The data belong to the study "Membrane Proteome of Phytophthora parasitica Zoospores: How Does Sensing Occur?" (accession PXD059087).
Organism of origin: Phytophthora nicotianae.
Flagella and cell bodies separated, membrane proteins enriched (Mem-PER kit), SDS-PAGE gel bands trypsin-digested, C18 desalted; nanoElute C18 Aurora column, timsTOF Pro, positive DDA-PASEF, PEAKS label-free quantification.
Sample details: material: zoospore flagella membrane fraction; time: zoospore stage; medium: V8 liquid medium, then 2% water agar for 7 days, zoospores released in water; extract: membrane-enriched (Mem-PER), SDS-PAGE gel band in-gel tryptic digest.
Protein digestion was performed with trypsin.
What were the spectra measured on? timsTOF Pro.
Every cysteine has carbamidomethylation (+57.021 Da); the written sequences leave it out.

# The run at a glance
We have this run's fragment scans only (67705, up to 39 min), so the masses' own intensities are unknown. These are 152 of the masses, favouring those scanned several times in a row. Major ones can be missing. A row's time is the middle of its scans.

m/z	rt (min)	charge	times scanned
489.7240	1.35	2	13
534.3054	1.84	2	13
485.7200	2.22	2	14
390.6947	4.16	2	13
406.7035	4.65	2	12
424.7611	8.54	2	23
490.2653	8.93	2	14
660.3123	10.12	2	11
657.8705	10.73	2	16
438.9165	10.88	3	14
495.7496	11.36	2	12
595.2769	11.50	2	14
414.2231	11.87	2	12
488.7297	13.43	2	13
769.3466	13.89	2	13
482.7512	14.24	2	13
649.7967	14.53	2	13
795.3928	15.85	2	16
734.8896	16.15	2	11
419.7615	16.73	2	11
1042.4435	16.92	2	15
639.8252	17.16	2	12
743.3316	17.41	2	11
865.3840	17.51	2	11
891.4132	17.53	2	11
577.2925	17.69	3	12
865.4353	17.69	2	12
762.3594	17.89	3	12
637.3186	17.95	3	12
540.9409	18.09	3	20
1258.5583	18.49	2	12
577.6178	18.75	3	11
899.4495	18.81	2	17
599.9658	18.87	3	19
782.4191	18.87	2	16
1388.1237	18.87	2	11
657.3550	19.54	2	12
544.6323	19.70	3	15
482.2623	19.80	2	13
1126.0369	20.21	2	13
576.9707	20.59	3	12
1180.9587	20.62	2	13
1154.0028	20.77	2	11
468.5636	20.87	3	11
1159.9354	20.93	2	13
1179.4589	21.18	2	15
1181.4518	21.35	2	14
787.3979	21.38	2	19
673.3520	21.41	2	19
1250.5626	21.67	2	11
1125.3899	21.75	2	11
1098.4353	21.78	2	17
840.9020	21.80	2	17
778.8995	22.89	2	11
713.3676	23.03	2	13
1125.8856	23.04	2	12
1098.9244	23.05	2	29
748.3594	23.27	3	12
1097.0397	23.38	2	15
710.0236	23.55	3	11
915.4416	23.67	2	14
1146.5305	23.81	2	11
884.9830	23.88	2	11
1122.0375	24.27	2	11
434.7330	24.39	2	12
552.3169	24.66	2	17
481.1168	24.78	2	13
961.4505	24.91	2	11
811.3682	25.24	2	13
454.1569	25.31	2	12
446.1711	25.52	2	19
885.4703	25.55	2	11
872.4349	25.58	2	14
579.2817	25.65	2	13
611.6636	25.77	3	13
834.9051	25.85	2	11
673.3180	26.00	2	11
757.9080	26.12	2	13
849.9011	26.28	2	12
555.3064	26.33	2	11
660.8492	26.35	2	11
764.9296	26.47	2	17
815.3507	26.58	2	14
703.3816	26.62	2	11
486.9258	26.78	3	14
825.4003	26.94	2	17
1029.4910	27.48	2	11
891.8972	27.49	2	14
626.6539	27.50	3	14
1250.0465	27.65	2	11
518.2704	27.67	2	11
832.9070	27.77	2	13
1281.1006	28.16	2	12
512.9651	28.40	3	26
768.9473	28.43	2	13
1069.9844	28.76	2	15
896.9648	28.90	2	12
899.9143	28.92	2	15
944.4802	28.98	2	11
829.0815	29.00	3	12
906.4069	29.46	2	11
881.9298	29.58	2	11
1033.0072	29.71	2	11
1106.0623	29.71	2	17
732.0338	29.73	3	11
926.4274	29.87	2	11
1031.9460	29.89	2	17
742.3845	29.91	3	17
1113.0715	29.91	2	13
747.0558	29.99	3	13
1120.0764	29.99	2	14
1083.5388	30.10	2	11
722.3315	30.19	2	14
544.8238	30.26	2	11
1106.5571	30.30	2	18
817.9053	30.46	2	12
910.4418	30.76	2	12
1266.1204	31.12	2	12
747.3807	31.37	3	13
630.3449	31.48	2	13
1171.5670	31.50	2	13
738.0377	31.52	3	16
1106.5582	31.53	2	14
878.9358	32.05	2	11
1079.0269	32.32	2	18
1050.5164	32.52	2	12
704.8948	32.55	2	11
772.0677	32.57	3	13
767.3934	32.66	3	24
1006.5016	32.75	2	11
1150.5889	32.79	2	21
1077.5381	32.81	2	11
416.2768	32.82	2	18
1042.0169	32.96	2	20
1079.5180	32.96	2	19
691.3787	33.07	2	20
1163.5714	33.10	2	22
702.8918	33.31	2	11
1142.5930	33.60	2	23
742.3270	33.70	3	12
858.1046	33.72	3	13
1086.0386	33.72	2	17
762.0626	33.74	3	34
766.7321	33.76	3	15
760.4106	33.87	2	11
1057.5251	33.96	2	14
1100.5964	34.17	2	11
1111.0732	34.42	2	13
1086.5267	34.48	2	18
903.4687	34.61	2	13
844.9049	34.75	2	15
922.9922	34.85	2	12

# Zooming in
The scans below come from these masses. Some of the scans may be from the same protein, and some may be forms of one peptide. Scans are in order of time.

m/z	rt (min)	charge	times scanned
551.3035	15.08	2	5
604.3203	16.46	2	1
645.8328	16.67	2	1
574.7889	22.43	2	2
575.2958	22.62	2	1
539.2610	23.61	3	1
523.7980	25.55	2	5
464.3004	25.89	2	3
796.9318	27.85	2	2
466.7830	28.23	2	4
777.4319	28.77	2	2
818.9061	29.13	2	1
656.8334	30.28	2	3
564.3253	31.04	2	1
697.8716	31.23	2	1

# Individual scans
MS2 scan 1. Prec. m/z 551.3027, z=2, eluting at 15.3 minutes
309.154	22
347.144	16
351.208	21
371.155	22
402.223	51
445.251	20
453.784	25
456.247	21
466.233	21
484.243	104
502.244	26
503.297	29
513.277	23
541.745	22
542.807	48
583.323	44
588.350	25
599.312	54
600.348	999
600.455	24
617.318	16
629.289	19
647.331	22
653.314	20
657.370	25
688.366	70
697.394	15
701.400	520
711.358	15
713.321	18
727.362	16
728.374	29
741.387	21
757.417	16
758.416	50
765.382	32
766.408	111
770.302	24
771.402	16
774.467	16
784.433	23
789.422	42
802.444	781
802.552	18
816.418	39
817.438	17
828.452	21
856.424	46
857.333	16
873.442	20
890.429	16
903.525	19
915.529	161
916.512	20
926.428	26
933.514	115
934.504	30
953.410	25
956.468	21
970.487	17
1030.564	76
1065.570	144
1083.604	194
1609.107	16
Peptide: GELTTPTNIR [firm]
Protein: glucan endo-1,3-beta-D-glucosidase (AM588_10001488, A0A0W8CTX1)
Peak assignments:
484.24,b5-H2O
502.24,b5
503.30,y4
583.32,y5-NH3
599.31,b6
600.35,y5
701.40,y6
784.43,y7-H2O
802.44,y7
915.53,y8

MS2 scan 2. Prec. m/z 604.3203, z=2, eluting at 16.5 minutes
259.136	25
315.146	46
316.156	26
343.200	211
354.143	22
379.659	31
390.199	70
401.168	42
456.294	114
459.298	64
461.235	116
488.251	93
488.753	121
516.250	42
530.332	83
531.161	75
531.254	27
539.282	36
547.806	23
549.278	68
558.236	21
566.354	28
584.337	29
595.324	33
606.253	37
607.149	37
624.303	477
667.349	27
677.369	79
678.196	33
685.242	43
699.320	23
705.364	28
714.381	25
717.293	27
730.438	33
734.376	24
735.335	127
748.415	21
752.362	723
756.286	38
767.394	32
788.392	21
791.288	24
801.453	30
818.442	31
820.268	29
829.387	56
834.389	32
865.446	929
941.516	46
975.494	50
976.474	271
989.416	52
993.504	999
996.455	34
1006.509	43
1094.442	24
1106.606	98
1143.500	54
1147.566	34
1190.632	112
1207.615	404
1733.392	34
Peptide: TLQLQYANEK [firm]
Protein: glucan endo-1,3-beta-D-glucosidase (AM588_10001488, A0A0W8CTX1)
Peak assignments:
343.20,b3
390.20,y3
461.24,y4
488.25,y8-H2O²⁺
584.34,b5
595.32,prec-H2O²⁺
624.30,y5
735.34,y6-NH3
752.36,y6
818.44,b7
865.45,y7
975.49,y8-H2O
976.47,y8-NH3
993.50,y8
1106.61,y9

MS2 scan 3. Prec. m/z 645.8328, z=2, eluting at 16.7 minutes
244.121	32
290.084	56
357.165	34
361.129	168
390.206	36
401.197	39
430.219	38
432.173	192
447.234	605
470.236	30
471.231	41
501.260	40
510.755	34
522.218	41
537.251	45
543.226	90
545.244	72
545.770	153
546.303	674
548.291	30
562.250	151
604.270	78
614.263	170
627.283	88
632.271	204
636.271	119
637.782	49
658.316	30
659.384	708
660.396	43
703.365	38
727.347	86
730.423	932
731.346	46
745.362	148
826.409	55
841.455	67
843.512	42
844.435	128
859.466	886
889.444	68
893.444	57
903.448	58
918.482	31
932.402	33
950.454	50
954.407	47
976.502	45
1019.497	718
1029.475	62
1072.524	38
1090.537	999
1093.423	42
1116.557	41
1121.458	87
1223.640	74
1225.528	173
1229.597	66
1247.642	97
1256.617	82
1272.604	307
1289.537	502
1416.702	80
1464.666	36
Peptide: SIACEAIVGQSR [firm]
Protein: Uncharacterized protein (L914_10896, W2N7I2)
Peak assignments:
290.08,internal-CE
390.21,y3
447.23,y4
537.25,y10-NH3²⁺
543.23,b5-H2O
545.77,y10²⁺
546.30,y5
614.26,b6-H2O
632.27,b6
659.38,y6
727.35,b7-H2O
730.42,y7
745.36,b7
826.41,b8-H2O
841.46,y8-H2O
844.44,b8
859.47,y8
1019.50,y9
1072.52,y10-H2O
1090.54,y10
1116.56,b11

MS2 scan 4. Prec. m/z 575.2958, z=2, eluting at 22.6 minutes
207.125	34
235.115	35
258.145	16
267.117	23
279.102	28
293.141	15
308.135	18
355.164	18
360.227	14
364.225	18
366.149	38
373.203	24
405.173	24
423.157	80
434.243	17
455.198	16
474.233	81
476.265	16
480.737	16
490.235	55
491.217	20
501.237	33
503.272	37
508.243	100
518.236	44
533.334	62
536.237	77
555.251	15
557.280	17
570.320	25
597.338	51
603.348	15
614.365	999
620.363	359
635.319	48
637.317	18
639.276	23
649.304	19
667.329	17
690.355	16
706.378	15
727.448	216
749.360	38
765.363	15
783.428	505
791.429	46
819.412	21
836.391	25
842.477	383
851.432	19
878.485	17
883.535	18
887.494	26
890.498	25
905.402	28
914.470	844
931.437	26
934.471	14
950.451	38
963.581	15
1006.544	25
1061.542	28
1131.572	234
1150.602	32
Peptide: SFMYSTIATK with an M+1 precursor [good]
Protein: Uncharacterized protein (L914_10896, W2N7I2)
Peak assignments:
366.15,b3
533.33,y5
620.36,y6
783.43,y7
914.47,y8
1061.54,y9

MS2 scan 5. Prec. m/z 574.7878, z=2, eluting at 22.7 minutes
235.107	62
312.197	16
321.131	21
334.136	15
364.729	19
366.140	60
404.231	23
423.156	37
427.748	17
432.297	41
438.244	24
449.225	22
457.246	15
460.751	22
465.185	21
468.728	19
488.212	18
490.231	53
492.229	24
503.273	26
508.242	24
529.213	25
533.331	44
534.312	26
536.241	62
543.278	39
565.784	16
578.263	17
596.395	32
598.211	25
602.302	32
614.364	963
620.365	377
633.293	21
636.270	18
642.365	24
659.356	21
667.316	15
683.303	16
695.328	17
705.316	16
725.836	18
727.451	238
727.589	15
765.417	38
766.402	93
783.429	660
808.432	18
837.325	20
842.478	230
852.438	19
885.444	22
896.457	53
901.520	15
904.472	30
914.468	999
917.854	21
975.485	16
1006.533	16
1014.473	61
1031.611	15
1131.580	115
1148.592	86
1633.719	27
Peptide: SFMYSTIATK [good]
Protein: Uncharacterized protein (L914_10896, W2N7I2)
Peak assignments:
235.11,b2
449.23,y8-NH3²⁺
529.21,b4
533.33,y5
565.78,prec-H2O²⁺
620.37,y6
765.42,y7-H2O
766.40,y7-NH3
783.43,y7
896.46,y8-H2O
914.47,y8

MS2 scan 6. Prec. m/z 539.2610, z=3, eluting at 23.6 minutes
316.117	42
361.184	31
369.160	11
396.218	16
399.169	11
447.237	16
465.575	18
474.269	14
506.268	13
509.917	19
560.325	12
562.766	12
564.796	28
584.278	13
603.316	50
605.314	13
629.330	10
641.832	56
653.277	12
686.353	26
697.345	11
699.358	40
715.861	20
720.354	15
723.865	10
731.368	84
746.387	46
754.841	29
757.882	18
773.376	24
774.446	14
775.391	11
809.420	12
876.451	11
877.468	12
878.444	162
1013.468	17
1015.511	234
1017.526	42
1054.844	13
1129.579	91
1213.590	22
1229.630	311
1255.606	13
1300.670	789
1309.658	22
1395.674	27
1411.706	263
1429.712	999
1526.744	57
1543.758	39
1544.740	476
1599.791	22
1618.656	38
Peptide: ADEATLHFQELADR [firm]
Protein: Coatomer subunit epsilon (L915_11711, W2GLA0)
Peak assignments:
316.12,b3
361.18,y3
474.27,y4
564.80,y9²⁺
603.32,y5
641.83,y11-H2O²⁺
731.37,y6
878.44,y7
1013.47,b9
1015.51,y8
1229.63,y10
1255.61,b11
1300.67,y11
1411.71,y12-H2O
1429.71,y12
1526.74,y13-H2O
1544.74,y13

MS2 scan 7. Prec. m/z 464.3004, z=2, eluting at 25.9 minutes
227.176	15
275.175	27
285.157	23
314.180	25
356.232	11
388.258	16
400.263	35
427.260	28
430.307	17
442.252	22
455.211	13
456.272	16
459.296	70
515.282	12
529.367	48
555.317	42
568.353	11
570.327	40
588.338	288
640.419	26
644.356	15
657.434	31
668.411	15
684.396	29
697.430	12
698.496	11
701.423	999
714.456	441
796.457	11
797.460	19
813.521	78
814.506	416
Peptide: LLLEAIQK [fair] or LLIEALQK [speculative]
Leucine and isoleucine cannot be told apart here.
Protein: Coatomer subunit epsilon (L915_11711, W2GLA0)
Peak assignments (top candidate):
227.18,b2
275.18,y2
388.26,y3
427.26,internal-LLEA
459.30,y4
570.33,y5-H2O
588.34,y5
684.40,y6-NH3
701.42,y6
814.51,y7

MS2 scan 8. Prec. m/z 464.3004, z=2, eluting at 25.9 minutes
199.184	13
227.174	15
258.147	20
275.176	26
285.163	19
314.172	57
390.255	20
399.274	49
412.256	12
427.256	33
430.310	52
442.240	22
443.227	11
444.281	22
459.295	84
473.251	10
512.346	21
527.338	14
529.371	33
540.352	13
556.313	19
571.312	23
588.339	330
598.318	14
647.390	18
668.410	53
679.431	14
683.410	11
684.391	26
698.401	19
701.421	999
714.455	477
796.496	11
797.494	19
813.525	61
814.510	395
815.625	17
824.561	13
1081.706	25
Peptide: LLLEAIQK [fair] or LLIEALQK [speculative]
Leucine and isoleucine cannot be told apart here.
Protein: Coatomer subunit epsilon (L915_11711, W2GLA0)
Peak assignments (top candidate):
199.18,a2
227.17,b2
258.15,y2-NH3
275.18,y2
314.17,internal-LEA
427.26,internal-LLEA
459.30,y4
512.35,a5
540.35,b5
571.31,y5-NH3
588.34,y5
683.41,y6-H2O
684.39,y6-NH3
701.42,y6
796.50,y7-H2O
797.49,y7-NH3
814.51,y7

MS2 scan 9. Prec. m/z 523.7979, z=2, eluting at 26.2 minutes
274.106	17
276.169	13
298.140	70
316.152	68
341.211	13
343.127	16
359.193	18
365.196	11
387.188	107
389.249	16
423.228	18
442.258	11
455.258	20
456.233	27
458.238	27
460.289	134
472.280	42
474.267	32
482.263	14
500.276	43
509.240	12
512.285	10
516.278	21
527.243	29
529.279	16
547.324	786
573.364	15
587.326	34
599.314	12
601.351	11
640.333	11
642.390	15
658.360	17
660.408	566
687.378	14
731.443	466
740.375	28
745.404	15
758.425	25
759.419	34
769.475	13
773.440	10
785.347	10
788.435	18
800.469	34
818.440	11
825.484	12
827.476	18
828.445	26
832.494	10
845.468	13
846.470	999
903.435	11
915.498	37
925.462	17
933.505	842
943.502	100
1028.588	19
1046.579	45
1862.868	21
Peptide: LSDALSALTR [firm]
Protein: Coatomer subunit epsilon (L915_11711, W2GLA0)
Peak assignments:
274.11,internal-SDA
276.17,y2
298.14,b3-H2O
316.15,b3
359.19,a4
387.19,b4
389.25,y3
460.29,y4
472.28,a5
482.26,b5-H2O
500.28,b5
547.32,y5
640.33,b7-H2O
642.39,y6-H2O
660.41,y6
731.44,y7
846.47,y8
915.50,y9-H2O
933.51,y9

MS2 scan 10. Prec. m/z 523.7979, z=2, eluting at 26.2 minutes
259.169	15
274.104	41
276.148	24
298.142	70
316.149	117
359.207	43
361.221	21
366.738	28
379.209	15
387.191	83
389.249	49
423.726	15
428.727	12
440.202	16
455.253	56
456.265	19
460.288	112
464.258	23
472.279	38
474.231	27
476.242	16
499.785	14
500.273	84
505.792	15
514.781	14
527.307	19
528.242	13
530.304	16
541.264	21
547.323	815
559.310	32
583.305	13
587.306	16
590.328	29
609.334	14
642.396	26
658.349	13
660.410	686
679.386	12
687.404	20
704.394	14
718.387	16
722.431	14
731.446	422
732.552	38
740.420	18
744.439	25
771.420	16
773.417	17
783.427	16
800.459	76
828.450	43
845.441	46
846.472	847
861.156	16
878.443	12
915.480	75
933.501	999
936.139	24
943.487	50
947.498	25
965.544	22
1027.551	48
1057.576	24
The same precursor as scan 9 and at about the same time. The peaks in common include that scan's b5, y3, y4, y5, y6, y7, y8 and y9.
Peptide: LSDALSALTR [firm]
Protein: Coatomer subunit epsilon (L915_11711, W2GLA0)
Peak assignments:
274.10,internal-SDA
298.14,b3-H2O
316.15,b3
387.19,b4
389.25,y3
460.29,y4
472.28,a5
500.27,b5
514.78,prec-H2O²⁺
547.32,y5
559.31,a6
587.31,b6
642.40,y6-H2O
658.35,b7
660.41,y6
731.45,y7
771.42,b8
828.45,y8-H2O
846.47,y8
915.48,y9-H2O
933.50,y9

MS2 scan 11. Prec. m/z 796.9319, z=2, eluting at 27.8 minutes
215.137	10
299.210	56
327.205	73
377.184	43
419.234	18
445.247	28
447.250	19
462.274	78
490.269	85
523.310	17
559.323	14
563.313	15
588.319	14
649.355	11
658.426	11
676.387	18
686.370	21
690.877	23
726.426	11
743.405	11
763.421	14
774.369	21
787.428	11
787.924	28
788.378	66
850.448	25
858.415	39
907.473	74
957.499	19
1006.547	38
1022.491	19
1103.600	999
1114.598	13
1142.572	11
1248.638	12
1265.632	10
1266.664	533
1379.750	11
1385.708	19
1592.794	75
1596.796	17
Peptide: AAAIYPVGSSITTDVK [firm]
Protein: glucan endo-1,3-beta-D-glucosidase (AM588_10001488, A0A0W8CTX1)
Peak assignments:
299.21,a4
327.21,b4
419.23,internal-AAIY
445.25,internal-AIYP
462.27,a5
490.27,b5
563.31,y5
676.39,y6
743.41,b8
763.42,y7
787.92,prec-H2O²⁺
850.45,y8
907.47,y9
1006.55,y10
1103.60,y11
1248.64,y12-H2O
1266.66,y12
1379.75,y13

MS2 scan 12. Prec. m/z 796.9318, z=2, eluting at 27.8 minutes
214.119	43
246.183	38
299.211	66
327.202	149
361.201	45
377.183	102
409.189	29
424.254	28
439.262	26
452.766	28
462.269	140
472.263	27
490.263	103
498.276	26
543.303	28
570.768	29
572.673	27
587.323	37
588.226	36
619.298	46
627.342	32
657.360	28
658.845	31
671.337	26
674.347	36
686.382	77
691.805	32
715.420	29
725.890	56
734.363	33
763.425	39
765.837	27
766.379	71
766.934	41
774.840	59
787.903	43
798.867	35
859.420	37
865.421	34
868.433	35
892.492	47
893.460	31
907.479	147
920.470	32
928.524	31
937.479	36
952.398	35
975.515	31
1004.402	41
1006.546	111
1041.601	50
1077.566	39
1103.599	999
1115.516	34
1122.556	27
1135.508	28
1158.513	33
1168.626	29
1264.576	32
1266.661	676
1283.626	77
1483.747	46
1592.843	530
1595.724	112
Same precursor as scan 11 and at about the same time. Recurring here: scan 11's b4, b5, y7, y9, y10, y11 and y12.
Peptide: AAAIYPVGSSITTDVK [firm]
Protein: glucan endo-1,3-beta-D-glucosidase (AM588_10001488, A0A0W8CTX1)
Peak assignments:
214.12,b3
246.18,y2
299.21,a4
327.20,b4
361.20,y3
462.27,a5
472.26,b5-H2O
490.26,b5
543.30,y11-H2O²⁺
587.32,b6
686.38,b7
725.89,y14²⁺
763.43,y7
907.48,y9
1006.55,y10
1103.60,y11
1266.66,y12

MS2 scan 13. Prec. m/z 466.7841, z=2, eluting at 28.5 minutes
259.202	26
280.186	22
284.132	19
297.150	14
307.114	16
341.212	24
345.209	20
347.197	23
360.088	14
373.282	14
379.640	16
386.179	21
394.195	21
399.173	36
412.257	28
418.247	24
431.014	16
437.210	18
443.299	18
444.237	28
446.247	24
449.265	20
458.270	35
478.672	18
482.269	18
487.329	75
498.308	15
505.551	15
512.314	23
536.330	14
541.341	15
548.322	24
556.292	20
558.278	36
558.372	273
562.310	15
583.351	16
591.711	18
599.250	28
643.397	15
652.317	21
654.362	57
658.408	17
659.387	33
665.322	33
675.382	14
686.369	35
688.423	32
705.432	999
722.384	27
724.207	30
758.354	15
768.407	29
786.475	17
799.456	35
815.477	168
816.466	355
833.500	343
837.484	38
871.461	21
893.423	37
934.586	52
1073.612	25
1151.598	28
Peptide: VQFANLLK [firm]
Protein: Uncharacterized protein (L914_10896, W2N7I2)
Peak assignments:
373.28,y3
418.25,a4
446.25,b4
458.27,prec-NH3²⁺
487.33,y4
541.34,y5-NH3
558.37,y5
688.42,y6-NH3
705.43,y6
786.48,b7
816.47,y7-NH3
833.50,y7

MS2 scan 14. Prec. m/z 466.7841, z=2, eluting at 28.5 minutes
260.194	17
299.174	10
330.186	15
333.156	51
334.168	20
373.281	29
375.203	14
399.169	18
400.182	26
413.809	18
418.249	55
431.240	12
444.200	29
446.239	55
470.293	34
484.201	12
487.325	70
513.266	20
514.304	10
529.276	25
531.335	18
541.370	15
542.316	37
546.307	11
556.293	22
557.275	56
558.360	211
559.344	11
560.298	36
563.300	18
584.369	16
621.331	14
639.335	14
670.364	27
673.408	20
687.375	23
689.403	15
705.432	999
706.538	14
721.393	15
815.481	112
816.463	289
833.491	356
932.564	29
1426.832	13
The same precursor as scan 13 and at about the same time. Shared peaks include that scan's b4, y3, y4, y5, y6 and y7.
Peptide: VQFANLLK [firm]
Protein: Uncharacterized protein (L914_10896, W2N7I2)
Peak assignments:
260.19,y2
299.17,internal-ANL
333.16,internal-FAN
373.28,y3
375.20,b3
446.24,b4
470.29,y4-NH3
487.33,y4
558.36,y5
705.43,y6
816.46,y7-NH3
833.49,y7

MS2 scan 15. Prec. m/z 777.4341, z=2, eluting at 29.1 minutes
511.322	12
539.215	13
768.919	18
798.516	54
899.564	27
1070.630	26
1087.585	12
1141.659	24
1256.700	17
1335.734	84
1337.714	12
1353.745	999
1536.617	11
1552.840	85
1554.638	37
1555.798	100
Peptide: SIPDAGNTPIALSAVK [good]
Protein: Coatomer subunit epsilon (L915_11711, W2GLA0)
Peak assignments:
768.92,prec-NH3²⁺
798.52,y8
899.56,y9
1070.63,y11
1141.66,y12
1256.70,y13
1335.73,y14-H2O
1353.75,y14

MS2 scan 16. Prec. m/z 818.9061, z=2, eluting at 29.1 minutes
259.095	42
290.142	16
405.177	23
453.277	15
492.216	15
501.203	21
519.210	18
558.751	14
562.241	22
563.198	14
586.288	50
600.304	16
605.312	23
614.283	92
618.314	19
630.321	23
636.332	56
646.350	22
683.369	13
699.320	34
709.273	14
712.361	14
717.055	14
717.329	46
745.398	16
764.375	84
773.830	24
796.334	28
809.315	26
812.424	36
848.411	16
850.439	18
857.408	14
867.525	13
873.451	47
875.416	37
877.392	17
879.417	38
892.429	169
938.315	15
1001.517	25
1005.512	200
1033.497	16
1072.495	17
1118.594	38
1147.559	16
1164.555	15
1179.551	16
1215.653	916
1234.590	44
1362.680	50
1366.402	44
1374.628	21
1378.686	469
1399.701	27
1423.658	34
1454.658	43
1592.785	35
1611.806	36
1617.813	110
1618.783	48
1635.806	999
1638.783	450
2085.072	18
Peptide: EEYPILQQQAFDR [firm]
Protein: glucan endo-1,3-beta-D-glucosidase (AM588_10001488, A0A0W8CTX1)
Peak assignments:
259.10,b2
290.14,y2
501.20,b4-H2O
519.21,b4
614.28,b5-H2O
764.38,y6
873.45,b7
875.42,y7-NH3
892.43,y7
1005.51,y8
1118.59,y9
1215.65,y10
1378.69,y11

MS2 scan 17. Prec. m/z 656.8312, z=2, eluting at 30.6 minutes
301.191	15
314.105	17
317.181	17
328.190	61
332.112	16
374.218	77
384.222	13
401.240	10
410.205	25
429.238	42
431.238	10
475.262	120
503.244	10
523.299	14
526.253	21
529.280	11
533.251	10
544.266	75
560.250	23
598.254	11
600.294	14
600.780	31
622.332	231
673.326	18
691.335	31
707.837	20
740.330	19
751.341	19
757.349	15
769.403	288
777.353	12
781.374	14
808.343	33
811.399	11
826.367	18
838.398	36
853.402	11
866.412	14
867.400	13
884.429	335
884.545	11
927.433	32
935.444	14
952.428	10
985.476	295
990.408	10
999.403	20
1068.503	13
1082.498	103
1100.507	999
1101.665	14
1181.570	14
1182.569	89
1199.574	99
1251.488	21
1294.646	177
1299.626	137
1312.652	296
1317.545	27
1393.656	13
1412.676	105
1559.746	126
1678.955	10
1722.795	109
Peptide: LVDTDFFTGAAR [firm]
Protein: glucan endo-1,3-beta-D-glucosidase (AM588_10001488, A0A0W8CTX1)
Peak assignments:
328.19,b3
332.11,internal-DTD
374.22,y4
401.24,a4
429.24,b4
475.26,y5
526.25,b5-H2O
544.27,b5
600.29,y11²⁺
622.33,y6
673.33,b6-H2O
691.34,b6
769.40,y7
838.40,b7
866.41,y8-H2O
867.40,y8-NH3
884.43,y8
985.48,y9
1082.50,y10-H2O
1100.51,y10
1181.57,y11-H2O
1182.57,y11-NH3
1199.57,y11
1312.65,prec

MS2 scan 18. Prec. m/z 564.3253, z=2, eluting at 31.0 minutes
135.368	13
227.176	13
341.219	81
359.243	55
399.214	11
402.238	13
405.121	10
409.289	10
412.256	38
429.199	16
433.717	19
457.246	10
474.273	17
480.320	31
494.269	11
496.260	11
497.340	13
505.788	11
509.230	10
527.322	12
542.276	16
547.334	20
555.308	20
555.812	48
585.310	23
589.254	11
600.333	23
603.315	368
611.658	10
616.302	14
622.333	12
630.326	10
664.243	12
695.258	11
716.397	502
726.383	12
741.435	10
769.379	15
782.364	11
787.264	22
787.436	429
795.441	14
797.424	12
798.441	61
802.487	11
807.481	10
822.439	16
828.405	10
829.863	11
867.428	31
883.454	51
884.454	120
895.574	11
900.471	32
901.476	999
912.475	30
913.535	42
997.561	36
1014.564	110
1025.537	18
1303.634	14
Peptide: LLNAIEDLAR [firm]
Protein: Uncharacterized protein (L914_10896, W2N7I2)
Peak assignments:
227.18,b2
341.22,b3
359.24,y3
412.26,b4
429.20,internal-AIED
457.25,y4-NH3
474.27,y4
555.81,prec-NH3²⁺
585.31,y5-H2O
603.32,y5
716.40,y6
787.44,y7
883.45,y8-H2O
884.45,y8-NH3
901.48,y8
1014.56,y9

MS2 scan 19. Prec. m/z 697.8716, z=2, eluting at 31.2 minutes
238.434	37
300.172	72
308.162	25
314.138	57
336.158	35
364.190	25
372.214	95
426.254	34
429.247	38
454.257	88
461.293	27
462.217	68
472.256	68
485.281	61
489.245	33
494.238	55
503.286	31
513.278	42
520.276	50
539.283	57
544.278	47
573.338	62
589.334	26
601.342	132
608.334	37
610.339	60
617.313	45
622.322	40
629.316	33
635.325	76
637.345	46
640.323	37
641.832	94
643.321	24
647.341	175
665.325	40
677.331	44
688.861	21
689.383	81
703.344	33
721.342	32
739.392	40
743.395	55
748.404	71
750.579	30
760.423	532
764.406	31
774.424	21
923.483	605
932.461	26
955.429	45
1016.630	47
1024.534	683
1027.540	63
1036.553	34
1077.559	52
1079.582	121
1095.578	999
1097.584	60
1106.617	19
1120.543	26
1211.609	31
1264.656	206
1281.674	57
Peptide: LWATYLSGQIDK [firm]
Protein: Coatomer subunit epsilon (L915_11711, W2GLA0)
Peak assignments:
300.17,b2
336.16,internal-ATY
364.19,internal-YLS
472.26,b4
485.28,y4-H2O
503.29,y4
539.28,y10-H2O²⁺
617.31,b5-H2O
629.32,y6-H2O
635.33,b5
647.34,y6
688.86,prec-H2O²⁺
743.40,y7-NH3
748.40,b6
760.42,y7
923.48,y8
1024.53,y9
1077.56,y10-H2O
1095.58,y10

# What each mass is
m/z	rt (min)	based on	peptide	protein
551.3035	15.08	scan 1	GELTTPTNIR	glucan endo-1,3-beta-D-glucosidase (A0A0W8CTX1)
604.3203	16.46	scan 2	TLQLQYANEK	glucan endo-1,3-beta-D-glucosidase (A0A0W8CTX1)
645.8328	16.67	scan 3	SIACEAIVGQSR	Uncharacterized protein (W2N7I2)
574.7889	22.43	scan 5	SFMYSTIATK	Uncharacterized protein (W2N7I2)
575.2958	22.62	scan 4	SFMYSTIATK with an M+1 precursor	Uncharacterized protein (W2N7I2)
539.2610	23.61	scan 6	ADEATLHFQELADR	Coatomer subunit epsilon (W2GLA0)
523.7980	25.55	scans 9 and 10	LSDALSALTR	Coatomer subunit epsilon (W2GLA0)
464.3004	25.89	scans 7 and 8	LLLEAIQK (I or L uncertain)	Coatomer subunit epsilon (W2GLA0)
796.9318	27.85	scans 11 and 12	AAAIYPVGSSITTDVK	glucan endo-1,3-beta-D-glucosidase (A0A0W8CTX1)
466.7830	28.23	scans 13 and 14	VQFANLLK	Uncharacterized protein (W2N7I2)
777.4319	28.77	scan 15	SIPDAGNTPIALSAVK	Coatomer subunit epsilon (W2GLA0)
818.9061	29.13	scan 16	EEYPILQQQAFDR	glucan endo-1,3-beta-D-glucosidase (A0A0W8CTX1)
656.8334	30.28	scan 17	LVDTDFFTGAAR	glucan endo-1,3-beta-D-glucosidase (A0A0W8CTX1)
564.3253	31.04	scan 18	LLNAIEDLAR	Uncharacterized protein (W2N7I2)
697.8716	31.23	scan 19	LWATYLSGQIDK	Coatomer subunit epsilon (W2GLA0)

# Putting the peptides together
- Scans 1, 2, 11, 12, 16 and 17: 5 peptides of glucan endo-1,3-beta-D-glucosidase (AM588_10001488, A0A0W8CTX1). These scans cover residues 308-317, 326-347, 366-381 and 758-770 of its 824 residues.
- Scans 3, 4, 5, 13, 14 and 18: 4 peptides of Uncharacterized protein (L914_10896, W2N7I2). These scans cover residues 857-878, 905-914 and 1060-1067 of its 1091 residues.
- Scans 6, 7, 8, 9, 10, 15 and 19: 5 peptides of Coatomer subunit epsilon (L915_11711, W2GLA0). These scans cover residues 60-87, 123-132, 188-201 and 228-235 of its 292 residues.